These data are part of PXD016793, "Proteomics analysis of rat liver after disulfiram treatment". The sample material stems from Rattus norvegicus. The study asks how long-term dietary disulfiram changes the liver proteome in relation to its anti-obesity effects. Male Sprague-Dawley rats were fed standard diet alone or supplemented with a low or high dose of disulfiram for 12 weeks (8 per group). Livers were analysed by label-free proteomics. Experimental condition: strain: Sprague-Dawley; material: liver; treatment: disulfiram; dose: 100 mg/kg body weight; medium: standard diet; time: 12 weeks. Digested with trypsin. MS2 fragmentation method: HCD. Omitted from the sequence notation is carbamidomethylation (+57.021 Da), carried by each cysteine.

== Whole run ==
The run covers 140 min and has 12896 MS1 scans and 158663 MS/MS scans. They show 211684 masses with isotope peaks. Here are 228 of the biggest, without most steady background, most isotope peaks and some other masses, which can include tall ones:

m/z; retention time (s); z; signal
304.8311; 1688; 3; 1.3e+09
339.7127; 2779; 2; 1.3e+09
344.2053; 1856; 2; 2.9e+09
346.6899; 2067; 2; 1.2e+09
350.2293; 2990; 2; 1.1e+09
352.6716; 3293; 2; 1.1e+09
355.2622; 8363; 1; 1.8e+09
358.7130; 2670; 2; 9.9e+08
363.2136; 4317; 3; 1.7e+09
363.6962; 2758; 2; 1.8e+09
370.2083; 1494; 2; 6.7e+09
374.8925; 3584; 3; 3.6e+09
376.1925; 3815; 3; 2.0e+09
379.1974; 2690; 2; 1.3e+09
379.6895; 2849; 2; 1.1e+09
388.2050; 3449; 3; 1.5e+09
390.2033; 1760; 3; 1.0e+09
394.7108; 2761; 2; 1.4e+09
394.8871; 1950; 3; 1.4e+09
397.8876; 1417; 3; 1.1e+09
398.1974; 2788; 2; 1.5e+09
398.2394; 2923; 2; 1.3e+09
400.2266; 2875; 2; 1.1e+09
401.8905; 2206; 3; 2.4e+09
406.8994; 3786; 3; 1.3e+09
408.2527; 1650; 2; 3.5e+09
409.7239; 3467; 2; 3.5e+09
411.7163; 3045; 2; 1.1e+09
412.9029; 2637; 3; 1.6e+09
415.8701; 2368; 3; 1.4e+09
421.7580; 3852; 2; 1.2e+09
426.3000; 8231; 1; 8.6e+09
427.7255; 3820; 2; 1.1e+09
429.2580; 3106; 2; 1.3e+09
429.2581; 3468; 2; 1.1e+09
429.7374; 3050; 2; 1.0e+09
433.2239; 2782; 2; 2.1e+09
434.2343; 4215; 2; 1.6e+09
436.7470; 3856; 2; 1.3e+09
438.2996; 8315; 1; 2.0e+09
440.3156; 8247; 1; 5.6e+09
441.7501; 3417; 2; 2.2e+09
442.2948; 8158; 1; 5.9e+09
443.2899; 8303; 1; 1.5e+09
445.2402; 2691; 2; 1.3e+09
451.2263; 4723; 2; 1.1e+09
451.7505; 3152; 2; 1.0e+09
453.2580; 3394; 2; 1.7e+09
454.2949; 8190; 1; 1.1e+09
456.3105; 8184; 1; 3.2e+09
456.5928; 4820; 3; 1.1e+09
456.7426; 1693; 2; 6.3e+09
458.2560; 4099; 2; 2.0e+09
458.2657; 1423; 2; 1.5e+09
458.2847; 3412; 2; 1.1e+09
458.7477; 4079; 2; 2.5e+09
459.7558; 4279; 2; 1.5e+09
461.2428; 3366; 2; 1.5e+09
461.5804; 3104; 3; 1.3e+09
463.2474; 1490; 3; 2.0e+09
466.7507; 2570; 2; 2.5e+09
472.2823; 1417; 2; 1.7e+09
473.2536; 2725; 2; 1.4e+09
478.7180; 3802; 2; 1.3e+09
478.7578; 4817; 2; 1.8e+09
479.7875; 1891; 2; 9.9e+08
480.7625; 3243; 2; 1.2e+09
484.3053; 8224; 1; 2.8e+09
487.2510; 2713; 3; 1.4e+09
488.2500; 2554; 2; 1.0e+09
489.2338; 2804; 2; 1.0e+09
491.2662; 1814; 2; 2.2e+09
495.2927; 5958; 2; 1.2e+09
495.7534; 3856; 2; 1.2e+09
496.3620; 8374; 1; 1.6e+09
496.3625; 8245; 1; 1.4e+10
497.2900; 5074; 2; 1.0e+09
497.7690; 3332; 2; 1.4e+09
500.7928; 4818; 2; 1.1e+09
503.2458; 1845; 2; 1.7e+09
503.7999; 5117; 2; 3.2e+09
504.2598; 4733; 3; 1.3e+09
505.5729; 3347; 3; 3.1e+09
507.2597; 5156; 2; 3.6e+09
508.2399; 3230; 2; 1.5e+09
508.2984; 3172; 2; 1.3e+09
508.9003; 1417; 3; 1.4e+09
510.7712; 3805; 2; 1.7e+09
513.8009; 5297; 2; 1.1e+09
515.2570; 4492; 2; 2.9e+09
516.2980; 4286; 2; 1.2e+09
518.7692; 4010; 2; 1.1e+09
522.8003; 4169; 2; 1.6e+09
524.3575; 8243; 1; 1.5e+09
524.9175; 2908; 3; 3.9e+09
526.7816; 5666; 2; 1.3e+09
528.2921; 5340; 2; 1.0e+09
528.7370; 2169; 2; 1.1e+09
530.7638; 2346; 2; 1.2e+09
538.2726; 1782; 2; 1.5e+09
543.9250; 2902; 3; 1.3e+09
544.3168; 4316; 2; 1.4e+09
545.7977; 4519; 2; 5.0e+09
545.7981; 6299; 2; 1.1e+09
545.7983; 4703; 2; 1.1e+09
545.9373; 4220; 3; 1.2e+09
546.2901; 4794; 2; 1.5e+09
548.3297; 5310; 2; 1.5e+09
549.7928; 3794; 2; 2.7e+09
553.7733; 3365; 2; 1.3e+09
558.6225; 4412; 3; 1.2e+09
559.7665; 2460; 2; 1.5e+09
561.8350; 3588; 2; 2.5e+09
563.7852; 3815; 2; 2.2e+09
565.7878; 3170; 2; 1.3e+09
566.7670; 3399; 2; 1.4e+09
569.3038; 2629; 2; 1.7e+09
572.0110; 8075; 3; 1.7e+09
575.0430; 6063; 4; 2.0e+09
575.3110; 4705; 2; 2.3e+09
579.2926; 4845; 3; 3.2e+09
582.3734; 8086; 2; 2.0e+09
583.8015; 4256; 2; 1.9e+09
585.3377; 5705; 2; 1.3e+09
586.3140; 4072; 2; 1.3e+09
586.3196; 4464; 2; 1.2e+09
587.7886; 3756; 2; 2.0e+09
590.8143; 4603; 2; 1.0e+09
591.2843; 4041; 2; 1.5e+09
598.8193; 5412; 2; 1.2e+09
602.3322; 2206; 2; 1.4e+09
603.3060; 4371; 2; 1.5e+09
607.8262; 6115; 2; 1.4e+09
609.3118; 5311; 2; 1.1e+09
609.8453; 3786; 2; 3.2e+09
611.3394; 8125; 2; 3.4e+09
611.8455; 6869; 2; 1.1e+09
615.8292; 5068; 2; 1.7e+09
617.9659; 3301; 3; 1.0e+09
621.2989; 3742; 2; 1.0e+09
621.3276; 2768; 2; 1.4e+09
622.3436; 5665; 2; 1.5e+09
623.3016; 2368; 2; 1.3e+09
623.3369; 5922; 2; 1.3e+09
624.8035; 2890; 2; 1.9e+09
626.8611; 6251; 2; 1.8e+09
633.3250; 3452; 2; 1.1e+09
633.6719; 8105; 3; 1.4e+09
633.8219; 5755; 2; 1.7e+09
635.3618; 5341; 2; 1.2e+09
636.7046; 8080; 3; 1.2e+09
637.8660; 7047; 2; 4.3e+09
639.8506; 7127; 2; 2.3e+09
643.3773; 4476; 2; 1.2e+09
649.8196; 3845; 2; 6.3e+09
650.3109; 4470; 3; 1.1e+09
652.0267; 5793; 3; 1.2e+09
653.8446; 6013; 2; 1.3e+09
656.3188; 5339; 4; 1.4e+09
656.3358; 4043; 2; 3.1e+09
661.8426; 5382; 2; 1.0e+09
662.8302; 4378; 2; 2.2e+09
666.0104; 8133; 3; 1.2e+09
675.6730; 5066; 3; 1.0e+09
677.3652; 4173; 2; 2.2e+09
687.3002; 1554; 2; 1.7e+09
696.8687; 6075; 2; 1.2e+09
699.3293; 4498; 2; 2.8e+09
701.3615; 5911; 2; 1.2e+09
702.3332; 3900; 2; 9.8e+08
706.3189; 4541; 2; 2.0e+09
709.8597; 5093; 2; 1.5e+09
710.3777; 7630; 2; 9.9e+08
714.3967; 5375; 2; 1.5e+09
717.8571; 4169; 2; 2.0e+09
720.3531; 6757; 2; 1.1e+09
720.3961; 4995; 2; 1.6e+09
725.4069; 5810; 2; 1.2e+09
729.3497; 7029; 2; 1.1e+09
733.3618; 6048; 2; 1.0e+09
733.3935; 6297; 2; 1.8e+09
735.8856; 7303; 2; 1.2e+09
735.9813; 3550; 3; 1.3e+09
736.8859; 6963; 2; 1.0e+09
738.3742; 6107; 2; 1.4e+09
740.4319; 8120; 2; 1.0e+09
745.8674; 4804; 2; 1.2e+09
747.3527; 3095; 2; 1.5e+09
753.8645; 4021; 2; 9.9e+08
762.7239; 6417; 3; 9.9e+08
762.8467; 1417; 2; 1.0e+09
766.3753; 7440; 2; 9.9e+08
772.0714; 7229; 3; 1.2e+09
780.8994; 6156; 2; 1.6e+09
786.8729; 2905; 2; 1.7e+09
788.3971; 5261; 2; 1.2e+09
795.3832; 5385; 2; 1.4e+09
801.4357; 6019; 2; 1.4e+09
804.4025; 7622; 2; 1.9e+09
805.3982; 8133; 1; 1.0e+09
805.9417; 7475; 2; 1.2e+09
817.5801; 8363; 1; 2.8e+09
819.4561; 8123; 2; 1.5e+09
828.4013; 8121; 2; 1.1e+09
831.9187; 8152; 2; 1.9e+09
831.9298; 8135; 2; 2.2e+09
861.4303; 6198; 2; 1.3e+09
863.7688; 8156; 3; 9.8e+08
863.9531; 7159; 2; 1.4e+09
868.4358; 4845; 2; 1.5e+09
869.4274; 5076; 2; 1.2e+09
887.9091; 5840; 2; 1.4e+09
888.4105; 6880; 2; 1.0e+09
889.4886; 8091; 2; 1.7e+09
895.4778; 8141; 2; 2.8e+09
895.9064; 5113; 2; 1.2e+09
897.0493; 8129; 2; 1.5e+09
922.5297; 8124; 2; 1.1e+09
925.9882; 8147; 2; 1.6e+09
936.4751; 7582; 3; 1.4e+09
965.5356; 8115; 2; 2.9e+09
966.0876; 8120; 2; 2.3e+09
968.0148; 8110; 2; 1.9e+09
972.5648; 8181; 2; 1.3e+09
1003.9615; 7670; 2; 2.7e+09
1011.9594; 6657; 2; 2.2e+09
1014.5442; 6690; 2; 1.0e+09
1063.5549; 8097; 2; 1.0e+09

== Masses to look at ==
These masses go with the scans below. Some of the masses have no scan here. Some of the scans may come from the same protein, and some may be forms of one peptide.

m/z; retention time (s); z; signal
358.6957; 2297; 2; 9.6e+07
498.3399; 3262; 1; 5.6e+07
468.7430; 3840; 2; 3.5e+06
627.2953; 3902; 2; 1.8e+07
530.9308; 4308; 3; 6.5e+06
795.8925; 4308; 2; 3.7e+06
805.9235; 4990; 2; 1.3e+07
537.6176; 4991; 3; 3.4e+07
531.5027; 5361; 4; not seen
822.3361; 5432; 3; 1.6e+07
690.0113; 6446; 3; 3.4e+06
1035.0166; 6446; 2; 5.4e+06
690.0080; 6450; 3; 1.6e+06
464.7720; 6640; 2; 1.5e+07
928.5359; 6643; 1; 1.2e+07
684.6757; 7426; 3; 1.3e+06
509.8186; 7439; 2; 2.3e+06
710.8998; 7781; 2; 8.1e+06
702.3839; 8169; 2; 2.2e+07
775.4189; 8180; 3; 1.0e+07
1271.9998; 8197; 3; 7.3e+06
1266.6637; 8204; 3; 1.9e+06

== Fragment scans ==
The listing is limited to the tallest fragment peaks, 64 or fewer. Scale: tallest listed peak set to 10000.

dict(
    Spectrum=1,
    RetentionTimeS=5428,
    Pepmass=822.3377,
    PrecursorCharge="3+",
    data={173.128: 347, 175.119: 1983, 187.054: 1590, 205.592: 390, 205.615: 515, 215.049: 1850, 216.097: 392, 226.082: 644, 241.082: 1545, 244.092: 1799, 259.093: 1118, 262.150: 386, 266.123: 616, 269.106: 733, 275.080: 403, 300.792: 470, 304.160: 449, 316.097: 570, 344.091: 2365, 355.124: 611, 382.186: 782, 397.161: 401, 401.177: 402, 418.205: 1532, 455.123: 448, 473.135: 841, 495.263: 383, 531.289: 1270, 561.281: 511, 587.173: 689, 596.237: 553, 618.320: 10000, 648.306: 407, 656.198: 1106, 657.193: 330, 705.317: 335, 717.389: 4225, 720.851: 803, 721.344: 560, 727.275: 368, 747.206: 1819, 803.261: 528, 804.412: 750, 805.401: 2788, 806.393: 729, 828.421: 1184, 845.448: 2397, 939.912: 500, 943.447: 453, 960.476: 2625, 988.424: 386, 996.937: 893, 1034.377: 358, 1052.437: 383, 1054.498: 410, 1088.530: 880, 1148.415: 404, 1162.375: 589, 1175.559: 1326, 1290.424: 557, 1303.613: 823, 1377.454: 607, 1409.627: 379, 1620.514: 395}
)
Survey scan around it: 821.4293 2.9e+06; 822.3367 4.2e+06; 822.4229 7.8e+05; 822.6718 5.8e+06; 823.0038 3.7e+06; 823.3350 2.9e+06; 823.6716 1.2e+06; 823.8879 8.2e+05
Peptide call: unidentified

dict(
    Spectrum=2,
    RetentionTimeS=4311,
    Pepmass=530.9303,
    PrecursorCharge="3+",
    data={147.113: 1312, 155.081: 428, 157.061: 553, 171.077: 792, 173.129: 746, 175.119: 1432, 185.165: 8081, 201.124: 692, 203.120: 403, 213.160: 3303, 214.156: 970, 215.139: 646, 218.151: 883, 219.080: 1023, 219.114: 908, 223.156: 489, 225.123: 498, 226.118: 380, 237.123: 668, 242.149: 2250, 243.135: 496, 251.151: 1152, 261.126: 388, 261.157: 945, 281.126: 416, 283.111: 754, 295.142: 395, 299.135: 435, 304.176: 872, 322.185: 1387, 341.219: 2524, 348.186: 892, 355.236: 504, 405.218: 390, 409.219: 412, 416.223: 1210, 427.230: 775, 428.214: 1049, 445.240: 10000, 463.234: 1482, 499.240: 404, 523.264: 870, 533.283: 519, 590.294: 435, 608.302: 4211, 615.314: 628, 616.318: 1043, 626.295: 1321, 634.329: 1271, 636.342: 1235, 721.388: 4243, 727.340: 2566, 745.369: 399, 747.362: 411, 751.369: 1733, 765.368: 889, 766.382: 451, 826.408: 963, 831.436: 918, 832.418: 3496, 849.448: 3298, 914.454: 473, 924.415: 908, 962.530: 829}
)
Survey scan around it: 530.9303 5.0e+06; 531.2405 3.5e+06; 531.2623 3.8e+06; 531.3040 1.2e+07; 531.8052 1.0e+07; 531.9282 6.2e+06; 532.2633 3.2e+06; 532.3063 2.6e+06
Peptide call: HLAPGGTMVTYGGMAK (99%)
Peak annotations: y1 (147.113), y2 (218.151), y5 (463.234), y6 (626.295), y7 (727.340), y8 (826.408), b2 (251.151), b3 (322.185), b6 (533.283), b7 (634.329), b8 (765.368), y2-NH3 (201.124), b3-H2O (304.176), b7-H2O (616.318), b8-H2O (747.362), a2 (223.156)
Probable second peptide in the scan: M[+15.9949]YDINSFR (2+), giving y1 (175.119), y3 (409.219), y4 (523.264), y5 (636.342), y6 (751.369)

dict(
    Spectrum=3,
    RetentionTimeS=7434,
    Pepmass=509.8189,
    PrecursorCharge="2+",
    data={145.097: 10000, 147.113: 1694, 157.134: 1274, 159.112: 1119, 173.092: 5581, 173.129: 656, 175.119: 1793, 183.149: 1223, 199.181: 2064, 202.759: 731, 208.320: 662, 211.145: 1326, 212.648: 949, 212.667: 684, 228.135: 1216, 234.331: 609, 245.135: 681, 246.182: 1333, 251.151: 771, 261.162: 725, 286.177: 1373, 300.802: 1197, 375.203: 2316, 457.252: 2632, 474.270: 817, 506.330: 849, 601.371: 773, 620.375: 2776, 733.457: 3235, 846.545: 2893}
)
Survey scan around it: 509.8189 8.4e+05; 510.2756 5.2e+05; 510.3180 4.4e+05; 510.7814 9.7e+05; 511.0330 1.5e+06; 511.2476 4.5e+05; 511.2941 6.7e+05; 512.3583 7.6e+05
Peptide call: TALINFLVK (99%)
Peak annotations: y1 (147.113), y2 (246.182), y4 (506.330), y5 (620.375), y6 (733.457), y7 (846.545), b2 (173.092), b3 (286.177), a2 (145.097), int IN (228.135), int FL (261.162), int INF (375.203), int NFLV (474.270)

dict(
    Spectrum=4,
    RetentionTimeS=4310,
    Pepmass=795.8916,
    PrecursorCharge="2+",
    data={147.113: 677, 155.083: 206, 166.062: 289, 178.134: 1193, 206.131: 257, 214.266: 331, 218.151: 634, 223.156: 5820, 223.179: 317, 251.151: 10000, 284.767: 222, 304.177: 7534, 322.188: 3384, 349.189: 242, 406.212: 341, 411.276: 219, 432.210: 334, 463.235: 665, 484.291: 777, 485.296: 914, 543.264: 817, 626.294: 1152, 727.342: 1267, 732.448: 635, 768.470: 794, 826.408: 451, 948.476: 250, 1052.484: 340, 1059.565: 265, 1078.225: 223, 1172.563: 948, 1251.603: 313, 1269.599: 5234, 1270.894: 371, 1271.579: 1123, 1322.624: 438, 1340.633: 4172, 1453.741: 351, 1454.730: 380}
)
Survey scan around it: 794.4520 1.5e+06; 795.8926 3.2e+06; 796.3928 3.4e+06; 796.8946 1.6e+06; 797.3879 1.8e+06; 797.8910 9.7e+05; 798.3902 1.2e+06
Same neutral mass as scan 2, at another charge and at about the same time. Recurring here: scan 2's b2, b3, y1, y2, y5, y6, y7 and y8.
Peptide call: HLAPGGTMVTYGGMAK (99%)
Peak annotations: y1 (147.113), y2 (218.151), y3 (349.189), y4 (406.212), y5 (463.235), y6 (626.294), y7 (727.342), y8 (826.408), y12 (1172.563), y13 (1269.599), y14 (1340.633), y15 (1453.741), b2 (251.151), b3 (322.188), y13-H2O (1251.603), y14-H2O (1322.624), b3-H2O (304.177), a2 (223.156), int PG (155.083), int PGGTMV (543.264)

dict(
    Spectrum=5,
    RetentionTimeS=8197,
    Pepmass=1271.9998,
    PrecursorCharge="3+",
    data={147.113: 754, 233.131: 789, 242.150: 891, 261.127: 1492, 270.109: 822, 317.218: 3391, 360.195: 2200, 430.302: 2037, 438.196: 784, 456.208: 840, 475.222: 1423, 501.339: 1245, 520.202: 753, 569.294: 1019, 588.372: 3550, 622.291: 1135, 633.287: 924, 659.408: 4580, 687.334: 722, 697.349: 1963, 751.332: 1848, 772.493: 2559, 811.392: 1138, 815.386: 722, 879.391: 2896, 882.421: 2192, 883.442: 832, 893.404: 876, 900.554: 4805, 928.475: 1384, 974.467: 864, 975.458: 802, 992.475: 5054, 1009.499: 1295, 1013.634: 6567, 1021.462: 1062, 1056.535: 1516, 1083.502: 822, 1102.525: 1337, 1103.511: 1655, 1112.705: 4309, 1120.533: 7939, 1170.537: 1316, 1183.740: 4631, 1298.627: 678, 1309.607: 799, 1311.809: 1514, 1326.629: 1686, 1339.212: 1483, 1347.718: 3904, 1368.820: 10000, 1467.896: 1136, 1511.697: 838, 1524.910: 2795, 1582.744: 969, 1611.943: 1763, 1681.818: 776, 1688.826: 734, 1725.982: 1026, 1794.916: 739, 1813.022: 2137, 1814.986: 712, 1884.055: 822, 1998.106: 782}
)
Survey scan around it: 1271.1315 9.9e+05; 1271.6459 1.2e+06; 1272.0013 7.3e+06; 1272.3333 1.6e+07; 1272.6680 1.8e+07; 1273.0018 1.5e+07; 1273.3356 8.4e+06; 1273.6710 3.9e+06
Peptide call: M[+15.9949]LVDFEQLQPGDSVIQNASNSGVGQAVIQIASALGLK (99%)
Peak annotations: y1 (147.113), y3 (317.218), y4 (430.302), y5 (501.339), y6 (588.372), y7 (659.408), y8 (772.493), y9 (900.554), y10 (1013.634), y11 (1112.705), y12 (1183.740), y13 (1311.809), y14 (1368.820), y15 (1467.896), y16 (1524.910), y17 (1611.943), y18 (1725.982), y19 (1813.022), y20 (1884.055), y21 (1998.106), y28++ (1347.718), b2 (261.127), b3 (360.195), b4 (475.222), b5 (622.291), b6 (751.332), b7 (879.391), b8 (992.475), b9 (1120.533), b15 (1688.826), y28-NH3++ (1339.212), b6-CH4SO (687.334), b8-CH4SO (928.475), b8-H2O (974.467), b8-NH3 (975.458), b9-CH4SO (1056.535), b9-H2O (1102.525), b9-NH3 (1103.511), a2 (233.131), int QL (242.150), int PGD (270.109), int PGDSV (456.208), int DFEQ (520.202), int PGDSVI (569.294)

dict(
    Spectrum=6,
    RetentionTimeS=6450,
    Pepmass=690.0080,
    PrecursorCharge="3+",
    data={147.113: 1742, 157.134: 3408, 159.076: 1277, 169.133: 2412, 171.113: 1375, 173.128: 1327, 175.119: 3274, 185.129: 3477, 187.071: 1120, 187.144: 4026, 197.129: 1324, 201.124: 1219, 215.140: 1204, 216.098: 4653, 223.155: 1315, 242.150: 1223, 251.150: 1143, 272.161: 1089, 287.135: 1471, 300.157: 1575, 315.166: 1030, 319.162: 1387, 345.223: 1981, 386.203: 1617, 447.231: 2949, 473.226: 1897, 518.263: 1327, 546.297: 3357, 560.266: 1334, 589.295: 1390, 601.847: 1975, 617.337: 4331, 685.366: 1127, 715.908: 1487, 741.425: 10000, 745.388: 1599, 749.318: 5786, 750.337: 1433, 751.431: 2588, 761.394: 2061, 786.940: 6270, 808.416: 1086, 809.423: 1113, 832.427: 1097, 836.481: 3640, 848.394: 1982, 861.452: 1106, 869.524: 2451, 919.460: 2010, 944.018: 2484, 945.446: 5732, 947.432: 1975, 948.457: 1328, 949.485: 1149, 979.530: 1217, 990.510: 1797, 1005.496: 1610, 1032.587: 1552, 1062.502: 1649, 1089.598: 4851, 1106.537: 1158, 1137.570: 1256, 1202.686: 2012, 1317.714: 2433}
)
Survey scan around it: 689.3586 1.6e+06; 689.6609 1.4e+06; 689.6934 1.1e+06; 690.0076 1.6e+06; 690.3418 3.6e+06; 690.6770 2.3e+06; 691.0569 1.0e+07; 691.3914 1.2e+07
Peptide call: LGNDFM[+15.9949]GLTLASSQAVSNAR (99%)
Peak annotations: y1 (175.119), y4 (447.231), y5 (546.297), y6 (617.337), y8 (832.427), y9 (919.460), y13 (1317.714), y15++ (761.394), b2 (171.113), b9-H2O (947.432)

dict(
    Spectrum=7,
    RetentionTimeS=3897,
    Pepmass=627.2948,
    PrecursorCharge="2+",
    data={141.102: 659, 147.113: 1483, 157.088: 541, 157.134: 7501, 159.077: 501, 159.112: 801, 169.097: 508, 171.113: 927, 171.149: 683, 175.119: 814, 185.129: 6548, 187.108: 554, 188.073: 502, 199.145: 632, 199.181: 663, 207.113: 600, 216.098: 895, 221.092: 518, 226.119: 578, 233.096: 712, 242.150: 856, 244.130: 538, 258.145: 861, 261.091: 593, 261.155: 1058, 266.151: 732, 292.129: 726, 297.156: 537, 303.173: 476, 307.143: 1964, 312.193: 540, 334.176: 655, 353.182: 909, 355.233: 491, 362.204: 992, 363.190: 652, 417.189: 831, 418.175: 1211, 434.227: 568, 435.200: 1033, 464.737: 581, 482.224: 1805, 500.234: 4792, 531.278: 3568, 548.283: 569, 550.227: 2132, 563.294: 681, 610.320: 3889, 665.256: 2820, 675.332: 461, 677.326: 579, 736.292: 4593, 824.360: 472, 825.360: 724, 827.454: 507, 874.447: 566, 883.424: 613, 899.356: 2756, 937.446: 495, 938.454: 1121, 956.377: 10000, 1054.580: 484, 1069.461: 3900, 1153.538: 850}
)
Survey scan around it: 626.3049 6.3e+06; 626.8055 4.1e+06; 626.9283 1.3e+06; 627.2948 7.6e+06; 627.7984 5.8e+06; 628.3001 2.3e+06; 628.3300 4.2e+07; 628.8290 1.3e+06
Peptide call: ALLGYADDQCK (99%)
Peak annotations: y1 (147.113), y2 (307.143), y3 (435.200), y4 (550.227), y5 (665.256), y6 (736.292), y7 (899.356), y8 (956.377), y9 (1069.461), b2 (185.129), b4 (355.233), y3-H2O (417.189), y3-NH3 (418.175), a2 (157.134), int LG (171.113), int GY (221.092), int GYA (292.129), int LGY (334.176)

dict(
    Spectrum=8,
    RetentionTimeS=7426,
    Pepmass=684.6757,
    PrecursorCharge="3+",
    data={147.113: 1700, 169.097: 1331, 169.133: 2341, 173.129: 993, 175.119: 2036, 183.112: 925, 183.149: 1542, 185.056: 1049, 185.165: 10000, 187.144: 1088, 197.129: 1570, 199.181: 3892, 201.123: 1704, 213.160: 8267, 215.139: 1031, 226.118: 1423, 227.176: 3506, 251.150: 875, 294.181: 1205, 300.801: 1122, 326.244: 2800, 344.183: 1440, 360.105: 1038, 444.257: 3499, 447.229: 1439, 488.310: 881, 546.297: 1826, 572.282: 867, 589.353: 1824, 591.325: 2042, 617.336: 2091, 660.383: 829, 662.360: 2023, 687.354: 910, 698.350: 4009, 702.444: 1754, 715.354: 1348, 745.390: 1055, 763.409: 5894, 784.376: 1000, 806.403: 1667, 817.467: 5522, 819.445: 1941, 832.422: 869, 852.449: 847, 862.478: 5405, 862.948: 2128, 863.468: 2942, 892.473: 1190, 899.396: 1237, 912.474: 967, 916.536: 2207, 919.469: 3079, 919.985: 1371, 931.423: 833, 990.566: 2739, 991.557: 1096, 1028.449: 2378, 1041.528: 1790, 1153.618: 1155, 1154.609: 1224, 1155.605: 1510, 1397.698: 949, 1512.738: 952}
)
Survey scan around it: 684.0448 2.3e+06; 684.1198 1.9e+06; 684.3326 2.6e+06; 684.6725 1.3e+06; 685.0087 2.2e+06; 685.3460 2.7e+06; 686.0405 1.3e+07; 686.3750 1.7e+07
Compared with scan 6, the neutral mass is about 16.00 Da lighter. Shared peaks include that scan's y1, y4, y5, y6 and y8.
Peptide call: LGNDFMGLTLASSQAVSNAR (90%)
Peak annotations: y1 (175.119), y4 (447.229), y5 (546.297), y6 (617.336), y7 (745.390), y8 (832.422), b9-H2O (931.423)
Probable second peptide in the scan: VLLLVDDEYKVTAFPATR (3+), giving b2 (213.160), b3 (326.244), y4 (444.257), y5 (591.325), y6 (662.360), y7 (763.409), y8 (862.478), y9 (990.566), y12 (1397.698)

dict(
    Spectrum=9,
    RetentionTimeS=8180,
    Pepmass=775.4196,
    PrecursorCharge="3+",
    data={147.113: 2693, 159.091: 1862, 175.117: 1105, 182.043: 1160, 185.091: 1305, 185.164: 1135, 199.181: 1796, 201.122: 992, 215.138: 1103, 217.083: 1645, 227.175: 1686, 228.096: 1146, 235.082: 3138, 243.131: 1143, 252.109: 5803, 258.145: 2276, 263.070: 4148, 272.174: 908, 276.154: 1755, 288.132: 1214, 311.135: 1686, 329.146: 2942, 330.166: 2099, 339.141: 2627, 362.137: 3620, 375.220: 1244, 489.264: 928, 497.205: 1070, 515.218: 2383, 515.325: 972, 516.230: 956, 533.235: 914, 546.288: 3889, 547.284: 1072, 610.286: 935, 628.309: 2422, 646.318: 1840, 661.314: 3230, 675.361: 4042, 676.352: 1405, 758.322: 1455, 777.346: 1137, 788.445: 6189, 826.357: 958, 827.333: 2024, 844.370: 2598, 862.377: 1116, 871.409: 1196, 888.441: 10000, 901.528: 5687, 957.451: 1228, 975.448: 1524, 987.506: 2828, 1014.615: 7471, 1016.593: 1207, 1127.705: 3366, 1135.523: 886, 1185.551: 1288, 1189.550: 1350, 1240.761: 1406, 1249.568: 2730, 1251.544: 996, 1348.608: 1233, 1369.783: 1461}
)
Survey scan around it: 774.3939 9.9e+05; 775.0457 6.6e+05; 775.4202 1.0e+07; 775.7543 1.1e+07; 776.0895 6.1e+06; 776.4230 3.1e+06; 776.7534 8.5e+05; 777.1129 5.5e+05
Peptide call: NHSPDEFKELILILCNLIR (99%)
Peak annotations: y1 (175.117), y4 (515.325), y5 (675.361), y6 (788.445), y7 (901.528), y8 (1014.615), y9 (1127.705), b2 (252.109), b3 (339.141), b7 (827.333), b2-NH3 (235.082)
Probable second peptide in the scan: SGTTWLSEIVDM[+15.9949]VLNDGNVEK (3+), giving y1 (147.113), y2 (276.154), y4 (489.264), b5 (533.235), y5 (546.288), b6 (646.318), y6 (661.314), y8 (888.441), y9 (987.506), y11 (1249.568)

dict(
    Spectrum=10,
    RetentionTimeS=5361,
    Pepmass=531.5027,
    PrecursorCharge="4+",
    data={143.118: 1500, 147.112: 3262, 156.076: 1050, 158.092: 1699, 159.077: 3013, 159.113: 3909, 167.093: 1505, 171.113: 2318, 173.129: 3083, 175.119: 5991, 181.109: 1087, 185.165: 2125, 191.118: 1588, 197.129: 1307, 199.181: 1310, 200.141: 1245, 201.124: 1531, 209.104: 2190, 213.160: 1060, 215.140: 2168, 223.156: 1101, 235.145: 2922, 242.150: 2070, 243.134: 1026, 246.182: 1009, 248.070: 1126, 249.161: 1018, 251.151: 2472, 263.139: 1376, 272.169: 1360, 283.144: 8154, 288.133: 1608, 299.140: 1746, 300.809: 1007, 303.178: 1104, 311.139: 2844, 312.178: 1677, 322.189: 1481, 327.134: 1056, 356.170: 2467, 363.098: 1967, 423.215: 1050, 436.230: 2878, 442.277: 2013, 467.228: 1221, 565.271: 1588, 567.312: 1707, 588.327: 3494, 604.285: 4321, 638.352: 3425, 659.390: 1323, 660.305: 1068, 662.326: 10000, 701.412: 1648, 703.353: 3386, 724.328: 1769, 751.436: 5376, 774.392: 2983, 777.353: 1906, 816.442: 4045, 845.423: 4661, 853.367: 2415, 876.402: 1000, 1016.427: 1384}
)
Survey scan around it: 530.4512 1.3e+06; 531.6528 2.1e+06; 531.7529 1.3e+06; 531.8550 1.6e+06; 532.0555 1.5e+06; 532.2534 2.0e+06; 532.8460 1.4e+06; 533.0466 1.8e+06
Peptide call: SLEHGEAEYYVAAVYEHR (99%)
Peak annotations: y1 (175.119), y2 (312.178), y4 (604.285), y5 (703.353), y6 (774.392), y7 (845.423), y7++ (423.215), b2 (201.124), b4 (467.228), b7 (724.328), b8 (853.367), b9 (1016.427), y1-NH3 (158.092), a2 (173.129), int VAA (242.150)

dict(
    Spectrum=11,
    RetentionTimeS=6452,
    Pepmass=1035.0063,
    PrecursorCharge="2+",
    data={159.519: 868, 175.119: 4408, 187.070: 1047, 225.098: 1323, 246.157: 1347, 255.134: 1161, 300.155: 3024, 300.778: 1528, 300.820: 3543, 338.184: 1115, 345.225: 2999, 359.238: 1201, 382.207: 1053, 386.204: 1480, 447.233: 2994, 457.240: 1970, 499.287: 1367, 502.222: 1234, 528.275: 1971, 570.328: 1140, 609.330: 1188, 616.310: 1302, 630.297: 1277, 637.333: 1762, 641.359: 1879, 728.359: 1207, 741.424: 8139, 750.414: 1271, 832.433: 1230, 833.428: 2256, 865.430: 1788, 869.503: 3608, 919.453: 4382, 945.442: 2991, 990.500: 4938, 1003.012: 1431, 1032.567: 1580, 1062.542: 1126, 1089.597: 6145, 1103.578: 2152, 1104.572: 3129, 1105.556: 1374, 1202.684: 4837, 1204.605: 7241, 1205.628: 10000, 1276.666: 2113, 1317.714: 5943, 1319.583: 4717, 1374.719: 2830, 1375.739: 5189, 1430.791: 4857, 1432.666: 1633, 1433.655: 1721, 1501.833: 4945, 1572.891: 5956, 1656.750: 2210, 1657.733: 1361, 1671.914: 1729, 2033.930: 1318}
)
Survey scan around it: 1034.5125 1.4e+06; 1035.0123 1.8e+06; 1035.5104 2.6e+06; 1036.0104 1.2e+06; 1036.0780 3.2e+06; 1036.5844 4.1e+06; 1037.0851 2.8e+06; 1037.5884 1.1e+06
Compared with scan 6, the neutral mass is about 1.00 Da heavier. The peaks in common include scan 6's y1, y4, y8, y9 and y13.
Peptide call: LGN[+0.9840]DFM[+15.9949]GLTLASSQAVSNAR (60%) / LGNDFM[+15.9949]GLTLASSQAVSNAR isolated at M+1 (30%)
The extra dalton could be deamidation or an isotope peak.
Peak annotations for the leading candidate: y1 (175.119), y2 (246.157), y4 (447.233), y8 (832.433), y9 (919.453), y10 (990.500), y11 (1103.578), y12 (1204.605), y13 (1317.714), y14 (1374.719), y7-NH3 (728.359), int SQAV (386.204)

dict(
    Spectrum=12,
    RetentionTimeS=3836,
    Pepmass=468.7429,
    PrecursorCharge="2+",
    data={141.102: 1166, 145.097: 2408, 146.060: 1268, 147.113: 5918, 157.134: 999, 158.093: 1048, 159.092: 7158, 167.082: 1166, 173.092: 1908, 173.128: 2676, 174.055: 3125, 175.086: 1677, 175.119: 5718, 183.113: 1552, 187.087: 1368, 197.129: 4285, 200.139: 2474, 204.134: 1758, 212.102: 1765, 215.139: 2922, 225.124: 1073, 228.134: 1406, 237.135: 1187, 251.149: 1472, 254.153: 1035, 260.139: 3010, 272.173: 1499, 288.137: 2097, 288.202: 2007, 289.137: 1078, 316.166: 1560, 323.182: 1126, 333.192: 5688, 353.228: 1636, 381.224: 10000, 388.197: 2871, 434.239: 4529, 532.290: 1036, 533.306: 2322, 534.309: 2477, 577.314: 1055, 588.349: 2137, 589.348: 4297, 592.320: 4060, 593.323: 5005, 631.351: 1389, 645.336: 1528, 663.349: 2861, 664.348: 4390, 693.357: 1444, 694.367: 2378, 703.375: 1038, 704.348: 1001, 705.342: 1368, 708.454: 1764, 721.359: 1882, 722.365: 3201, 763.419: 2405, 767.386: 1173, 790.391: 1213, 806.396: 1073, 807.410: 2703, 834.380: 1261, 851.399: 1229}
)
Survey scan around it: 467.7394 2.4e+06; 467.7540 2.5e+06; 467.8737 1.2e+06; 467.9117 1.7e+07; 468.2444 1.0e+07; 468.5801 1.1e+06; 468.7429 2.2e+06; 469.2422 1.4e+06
Peptide call: none found

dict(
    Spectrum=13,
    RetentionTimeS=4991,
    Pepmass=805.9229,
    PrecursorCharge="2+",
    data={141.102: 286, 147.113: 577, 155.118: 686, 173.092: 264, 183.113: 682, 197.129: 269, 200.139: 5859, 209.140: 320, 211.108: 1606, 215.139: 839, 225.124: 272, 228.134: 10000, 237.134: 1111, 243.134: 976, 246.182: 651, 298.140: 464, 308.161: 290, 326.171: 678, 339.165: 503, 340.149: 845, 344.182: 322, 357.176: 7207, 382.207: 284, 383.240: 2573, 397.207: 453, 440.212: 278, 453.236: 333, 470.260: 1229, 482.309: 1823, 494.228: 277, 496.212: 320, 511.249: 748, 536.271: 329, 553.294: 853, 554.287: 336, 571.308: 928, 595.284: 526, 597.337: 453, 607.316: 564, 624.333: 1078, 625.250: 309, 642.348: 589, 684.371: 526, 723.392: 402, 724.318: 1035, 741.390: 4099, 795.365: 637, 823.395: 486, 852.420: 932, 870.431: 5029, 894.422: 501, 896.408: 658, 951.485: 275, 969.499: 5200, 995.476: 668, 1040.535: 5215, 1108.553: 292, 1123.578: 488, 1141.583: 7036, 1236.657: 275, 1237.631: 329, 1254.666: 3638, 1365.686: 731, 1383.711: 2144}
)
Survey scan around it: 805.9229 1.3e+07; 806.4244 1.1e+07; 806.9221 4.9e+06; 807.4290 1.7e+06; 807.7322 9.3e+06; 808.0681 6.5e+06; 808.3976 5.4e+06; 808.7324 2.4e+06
Peptide call: NLELTAVEGSDVHVK (99%)
Peak annotations: y1 (147.113), y2 (246.182), y3 (383.240), y4 (482.309), y5 (597.337), y6 (684.371), y7 (741.390), y8 (870.431), y9 (969.499), y10 (1040.535), y11 (1141.583), y12 (1254.666), y13 (1383.711), b2 (228.134), b3 (357.176), b4 (470.260), b5 (571.308), b6 (642.348), y8-H2O (852.420), y9-H2O (951.485), y11-H2O (1123.578), y12-H2O (1236.657), y12-NH3 (1237.631), b2-NH3 (211.108), b3-H2O (339.165), b3-NH3 (340.149), b4-NH3 (453.236), b5-H2O (553.294), b5-NH3 (554.287), b6-H2O (624.333), a2 (200.139), int TA (173.092), int LT-H2O (197.129), int VH-CO (209.140), int LT (215.139), int LE-H2O (225.124), int VH (237.134), int LE (243.134), int ELT-H2O (326.171), int ELT (344.182)

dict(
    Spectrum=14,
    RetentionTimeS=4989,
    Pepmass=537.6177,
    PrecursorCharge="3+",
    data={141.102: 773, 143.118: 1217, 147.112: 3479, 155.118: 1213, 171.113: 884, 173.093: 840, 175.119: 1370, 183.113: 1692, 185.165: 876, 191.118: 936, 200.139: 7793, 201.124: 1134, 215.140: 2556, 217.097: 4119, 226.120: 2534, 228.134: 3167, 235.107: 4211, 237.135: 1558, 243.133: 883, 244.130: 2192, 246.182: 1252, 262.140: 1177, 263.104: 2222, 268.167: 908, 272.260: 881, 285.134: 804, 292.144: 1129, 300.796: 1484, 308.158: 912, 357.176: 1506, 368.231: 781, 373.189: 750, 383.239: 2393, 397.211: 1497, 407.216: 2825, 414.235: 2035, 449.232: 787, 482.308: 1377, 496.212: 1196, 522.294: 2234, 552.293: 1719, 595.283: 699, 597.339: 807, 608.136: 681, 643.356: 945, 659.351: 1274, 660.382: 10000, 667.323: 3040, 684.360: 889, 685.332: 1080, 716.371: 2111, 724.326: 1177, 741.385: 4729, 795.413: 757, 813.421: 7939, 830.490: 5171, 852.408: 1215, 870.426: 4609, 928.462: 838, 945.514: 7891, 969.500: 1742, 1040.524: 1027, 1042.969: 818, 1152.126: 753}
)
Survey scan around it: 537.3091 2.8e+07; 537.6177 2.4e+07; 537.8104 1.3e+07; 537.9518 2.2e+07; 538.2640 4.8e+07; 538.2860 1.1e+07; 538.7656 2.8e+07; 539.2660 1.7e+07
Same neutral mass as scan 13, at another charge and at about the same time. The peaks in common include that scan's y3, y4, y5, y6, y7, y8, y9 and y10.
Peptide call: NLELTAVEGSDVHVK (99%)
Peak annotations: y1 (147.112), y2 (246.182), y3 (383.239), y4 (482.308), y5 (597.339), y6 (684.360), y7 (741.385), y8 (870.426), y9 (969.500), y10 (1040.524), b2 (228.134), b3 (357.176), y8-H2O (852.408), a2 (200.139)
Probable second peptide in the scan: FDPGHFLDK (2+), giving y2 (262.140), b2 (263.104), y4 (522.294), y5 (659.351), y6 (716.371), y7 (813.421)

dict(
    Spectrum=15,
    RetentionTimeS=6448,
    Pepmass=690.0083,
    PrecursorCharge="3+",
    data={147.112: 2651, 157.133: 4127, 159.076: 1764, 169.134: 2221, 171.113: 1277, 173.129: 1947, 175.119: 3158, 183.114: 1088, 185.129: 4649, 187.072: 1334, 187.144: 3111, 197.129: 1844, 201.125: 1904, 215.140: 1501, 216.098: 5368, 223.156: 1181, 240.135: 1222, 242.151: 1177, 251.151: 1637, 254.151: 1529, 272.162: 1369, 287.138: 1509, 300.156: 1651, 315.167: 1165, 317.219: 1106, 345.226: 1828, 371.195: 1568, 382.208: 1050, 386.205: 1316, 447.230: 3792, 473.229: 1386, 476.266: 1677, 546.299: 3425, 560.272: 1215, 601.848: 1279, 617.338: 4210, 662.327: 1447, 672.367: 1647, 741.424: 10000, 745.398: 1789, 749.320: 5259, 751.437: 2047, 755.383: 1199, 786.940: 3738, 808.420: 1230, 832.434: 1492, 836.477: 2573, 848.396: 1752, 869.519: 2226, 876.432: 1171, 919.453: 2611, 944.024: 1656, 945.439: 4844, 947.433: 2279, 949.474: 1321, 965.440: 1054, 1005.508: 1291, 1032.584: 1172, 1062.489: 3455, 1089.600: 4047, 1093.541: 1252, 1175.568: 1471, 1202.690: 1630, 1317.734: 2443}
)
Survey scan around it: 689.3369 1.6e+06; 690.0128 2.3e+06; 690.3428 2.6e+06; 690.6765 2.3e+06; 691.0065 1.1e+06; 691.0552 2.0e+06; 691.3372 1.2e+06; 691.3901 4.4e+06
Same precursor as scan 6 and at about the same time. The peaks in common include that scan's b2, y1, y4, y5, y6, y8 and y9.
Peptide call: LGNDFM[+15.9949]GLTLASSQAVSNAR (99%)
Peak annotations: y1 (175.119), y4 (447.230), y5 (546.299), y6 (617.338), y7 (745.398), y8 (832.434), y9 (919.453), b2 (171.113), b9 (965.440), b9-H2O (947.433), int GLT-H2O (254.151), int GLT (272.162), int SQAV (386.205)

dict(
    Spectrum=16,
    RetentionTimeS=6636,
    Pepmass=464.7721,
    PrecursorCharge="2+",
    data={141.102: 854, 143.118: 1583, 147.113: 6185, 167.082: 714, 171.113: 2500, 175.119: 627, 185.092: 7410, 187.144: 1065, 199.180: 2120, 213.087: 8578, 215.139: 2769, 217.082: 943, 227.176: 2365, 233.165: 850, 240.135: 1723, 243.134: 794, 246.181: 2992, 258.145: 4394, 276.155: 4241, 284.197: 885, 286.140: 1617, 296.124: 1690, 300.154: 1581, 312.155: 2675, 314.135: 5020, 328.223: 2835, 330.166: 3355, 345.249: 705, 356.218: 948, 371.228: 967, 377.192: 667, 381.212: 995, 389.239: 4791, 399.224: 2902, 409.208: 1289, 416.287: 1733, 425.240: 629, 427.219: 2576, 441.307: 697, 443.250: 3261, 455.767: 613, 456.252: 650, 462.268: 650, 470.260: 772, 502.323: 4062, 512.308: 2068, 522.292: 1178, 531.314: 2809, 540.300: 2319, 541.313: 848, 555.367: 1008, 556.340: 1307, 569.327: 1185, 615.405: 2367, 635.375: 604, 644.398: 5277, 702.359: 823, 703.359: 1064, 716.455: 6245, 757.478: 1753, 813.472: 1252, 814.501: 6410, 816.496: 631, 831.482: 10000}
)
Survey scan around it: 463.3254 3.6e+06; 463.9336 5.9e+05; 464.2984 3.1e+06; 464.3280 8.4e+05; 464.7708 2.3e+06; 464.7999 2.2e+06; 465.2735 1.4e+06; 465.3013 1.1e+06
Peptide call: PSEILEIK (90%)
Peak annotations: y1 (147.113), y3 (389.239), y4 (502.323), y5 (615.405), y7 (831.482), b2 (185.092), b3 (314.135), b4 (427.219), b5 (540.300), y3-H2O (371.228), y7-H2O (813.472), b2-H2O (167.082), b3-H2O (296.124), b4-H2O (409.208), b5-H2O (522.292), a3 (286.140), a4 (399.224), p-H2O++ (455.767), int SEI-H2O (312.155), int SEI (330.166), int EIL (356.218), int SEIL (443.250)
Probable second peptide in the scan: LGILDAVVK (2+), giving b2 (171.113), y2 (246.181), b3 (284.197), y3 (345.249), y4 (416.287), b5 (512.308), y5 (531.314), y6 (644.398), y7 (757.478), y8 (814.501)

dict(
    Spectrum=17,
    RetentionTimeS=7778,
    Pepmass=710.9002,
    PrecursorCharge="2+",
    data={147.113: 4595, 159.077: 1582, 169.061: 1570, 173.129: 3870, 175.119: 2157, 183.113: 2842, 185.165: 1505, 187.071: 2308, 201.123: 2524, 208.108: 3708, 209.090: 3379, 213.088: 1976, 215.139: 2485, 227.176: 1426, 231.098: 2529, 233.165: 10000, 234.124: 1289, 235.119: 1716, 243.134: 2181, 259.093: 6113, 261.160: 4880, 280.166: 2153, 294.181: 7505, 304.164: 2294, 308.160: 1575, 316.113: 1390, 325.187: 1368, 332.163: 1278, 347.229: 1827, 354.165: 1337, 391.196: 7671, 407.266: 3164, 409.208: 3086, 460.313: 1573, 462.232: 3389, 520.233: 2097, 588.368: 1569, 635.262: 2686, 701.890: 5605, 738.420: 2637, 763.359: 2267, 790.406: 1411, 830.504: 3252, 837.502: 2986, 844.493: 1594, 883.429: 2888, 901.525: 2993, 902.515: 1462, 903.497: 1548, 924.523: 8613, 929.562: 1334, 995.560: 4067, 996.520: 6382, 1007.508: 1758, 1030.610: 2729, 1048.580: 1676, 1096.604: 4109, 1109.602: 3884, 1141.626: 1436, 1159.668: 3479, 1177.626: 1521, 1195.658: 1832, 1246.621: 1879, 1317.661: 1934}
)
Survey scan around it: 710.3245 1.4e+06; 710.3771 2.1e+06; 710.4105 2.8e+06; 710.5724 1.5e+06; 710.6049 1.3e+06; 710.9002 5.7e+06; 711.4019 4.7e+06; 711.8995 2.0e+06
Peptide call: QPVTASVSMLIFK (99%)
Peak annotations: y1 (147.113), y2 (294.181), y3 (407.266), y6 (738.420), y8 (924.523), y9 (995.560), y10 (1096.604), b3 (325.187), b2-H2O (208.108), b2-NH3 (209.090), b3-NH3 (308.160), b4-NH3 (409.208), b9-H2O (883.429), b10-H2O (996.520), b11-H2O (1109.602), p-H2O++ (701.890), int SML (332.163)
Probable second peptide in the scan: EGGGNNFYGEEMVHALEQLKDSEER (4+), giving y1 (175.119), b2 (187.071), y4 (520.233), y5 (635.262), y6 (763.359), y10 (1246.621), y11 (1317.661)

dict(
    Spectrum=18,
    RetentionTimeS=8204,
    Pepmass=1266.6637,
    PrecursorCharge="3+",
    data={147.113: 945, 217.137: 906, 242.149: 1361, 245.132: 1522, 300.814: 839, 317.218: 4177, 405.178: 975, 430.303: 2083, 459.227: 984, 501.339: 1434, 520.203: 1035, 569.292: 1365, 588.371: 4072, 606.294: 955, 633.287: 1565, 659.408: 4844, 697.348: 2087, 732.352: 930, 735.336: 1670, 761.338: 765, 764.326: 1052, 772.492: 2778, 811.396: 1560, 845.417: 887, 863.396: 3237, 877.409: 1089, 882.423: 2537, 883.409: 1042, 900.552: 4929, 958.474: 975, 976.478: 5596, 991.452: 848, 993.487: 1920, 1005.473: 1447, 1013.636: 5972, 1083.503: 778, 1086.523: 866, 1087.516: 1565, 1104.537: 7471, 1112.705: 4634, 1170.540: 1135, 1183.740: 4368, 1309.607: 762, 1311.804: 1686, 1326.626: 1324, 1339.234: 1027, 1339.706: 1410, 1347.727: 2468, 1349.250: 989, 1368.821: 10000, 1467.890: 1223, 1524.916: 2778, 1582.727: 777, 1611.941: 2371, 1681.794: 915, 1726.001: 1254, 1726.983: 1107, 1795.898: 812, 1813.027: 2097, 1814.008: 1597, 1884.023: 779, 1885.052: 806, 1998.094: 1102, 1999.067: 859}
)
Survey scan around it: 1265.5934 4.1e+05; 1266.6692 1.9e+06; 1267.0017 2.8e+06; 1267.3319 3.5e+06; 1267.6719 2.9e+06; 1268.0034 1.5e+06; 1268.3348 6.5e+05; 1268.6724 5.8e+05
Compared with scan 5, this peptide measures about 16.01 Da lighter. Recurring here: that scan's y14, y15, y16, y17, y18, y19, y21 and y28++. Moved by the same mass: scan 5's b5 to 606.294, b6 to 735.336, b7 to 863.396, b8 to 976.478, b9 to 1104.537.
Peptide call: MLVDFEQLQPGDSVIQNASNSGVGQAVIQIASALGLK (99%)
Peak annotations: y1 (147.113), y3 (317.218), y4 (430.303), y5 (501.339), y6 (588.371), y7 (659.408), y8 (772.492), y9 (900.552), y10 (1013.636), y11 (1112.705), y12 (1183.740), y13 (1311.804), y14 (1368.821), y15 (1467.890), y16 (1524.916), y17 (1611.941), y18 (1726.001), y19 (1813.027), y21 (1998.094), y28++ (1347.727), b2 (245.132), b4 (459.227), b5 (606.294), b6 (735.336), b7 (863.396), b8 (976.478), b9 (1104.537), b8-H2O (958.474), b9-H2O (1086.523), b9-NH3 (1087.516), a2 (217.137), int QL (242.149), int FEQ (405.178), int DFEQ (520.203), int PGDSVI (569.292)

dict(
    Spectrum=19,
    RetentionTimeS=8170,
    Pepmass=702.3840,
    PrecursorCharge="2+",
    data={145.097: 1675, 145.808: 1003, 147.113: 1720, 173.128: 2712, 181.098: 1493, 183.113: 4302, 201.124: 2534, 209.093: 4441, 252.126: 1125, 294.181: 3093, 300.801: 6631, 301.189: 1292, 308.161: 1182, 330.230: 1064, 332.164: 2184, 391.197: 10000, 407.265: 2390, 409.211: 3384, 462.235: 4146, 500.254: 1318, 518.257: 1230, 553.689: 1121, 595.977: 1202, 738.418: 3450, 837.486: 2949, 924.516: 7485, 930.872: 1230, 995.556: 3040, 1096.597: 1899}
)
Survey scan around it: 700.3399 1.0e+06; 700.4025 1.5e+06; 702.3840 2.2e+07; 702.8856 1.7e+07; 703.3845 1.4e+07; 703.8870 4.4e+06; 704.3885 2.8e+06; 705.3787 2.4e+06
Compared with scan 17, the neutral mass is about 17.03 Da lighter. The peaks in common include that scan's y1, y2, y3, y6, y8, y9 and y10. Shifted by that mass: scan 17's b3 to 308.161.
Peptide call: [-17.0265]-QPVTASVSMLIFK (99%)
Peak annotations: y1 (147.113), y2 (294.181), y3 (407.265), y6 (738.418), y7 (837.486), y8 (924.516), y9 (995.556), y10 (1096.597), b2 (209.093), b3 (308.161), b4 (409.211), b4-H2O (391.197), b5-H2O (462.235), a2 (181.098), int VT-CO (173.128), int VT-H2O (183.113), int VT (201.124), int SML (332.164)

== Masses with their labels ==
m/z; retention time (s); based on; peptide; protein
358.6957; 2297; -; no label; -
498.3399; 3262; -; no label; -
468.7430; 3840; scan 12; no label; -
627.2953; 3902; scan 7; ALLGYADDQCK; Glod4
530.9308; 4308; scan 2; HLAPGGTMVTYGGMAK; Mecr
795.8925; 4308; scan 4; HLAPGGTMVTYGGMAK; Mecr
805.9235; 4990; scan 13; NLELTAVEGSDVHVK; Mecr
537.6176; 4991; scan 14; NLELTAVEGSDVHVK; Mecr
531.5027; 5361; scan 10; SLEHGEAEYYVAAVYEHR; Btd
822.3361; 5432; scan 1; no label; -
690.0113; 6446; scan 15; LGNDFM[+15.9949]GLTLASSQAVSNAR; Glod4
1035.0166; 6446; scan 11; LGN[+0.9840]DFM[+15.9949]GLTLASSQAVSNAR (uncertain); Glod4
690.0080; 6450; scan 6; LGNDFM[+15.9949]GLTLASSQAVSNAR; Glod4
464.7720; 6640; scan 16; PSEILEIK; -
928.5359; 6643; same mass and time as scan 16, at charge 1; PSEILEIK; -
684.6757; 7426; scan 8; LGNDFMGLTLASSQAVSNAR; Glod4
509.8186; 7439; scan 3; TALINFLVK; Lars2
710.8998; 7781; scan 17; QPVTASVSMLIFK; Mecr
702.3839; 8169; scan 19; [-17.0265]-QPVTASVSMLIFK; Mecr
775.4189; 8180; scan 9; NHSPDEFKELILILCNLIR; Mecr
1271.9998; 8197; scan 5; M[+15.9949]LVDFEQLQPGDSVIQNASNSGVGQAVIQIASALGLK; Mecr
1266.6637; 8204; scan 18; MLVDFEQLQPGDSVIQNASNSGVGQAVIQIASALGLK; Mecr

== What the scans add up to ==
- Scans 2, 4, 5, 9, 13, 14, 17, 18 and 19: 5 peptides of Enoyl-[acyl-carrier-protein] reductase, mitochondrial (Mecr, Q9Z311). These scans cover residues 62-76, 174-210, 275-303 and 318-336 of its 373 residues.
- Scans 6, 7, 8, 11 and 15: 2 peptides of Glyoxalase domain-containing protein 4 (Glod4, Q5I0D1). These scans cover residues 82-101 and 173-183 of its 298 residues.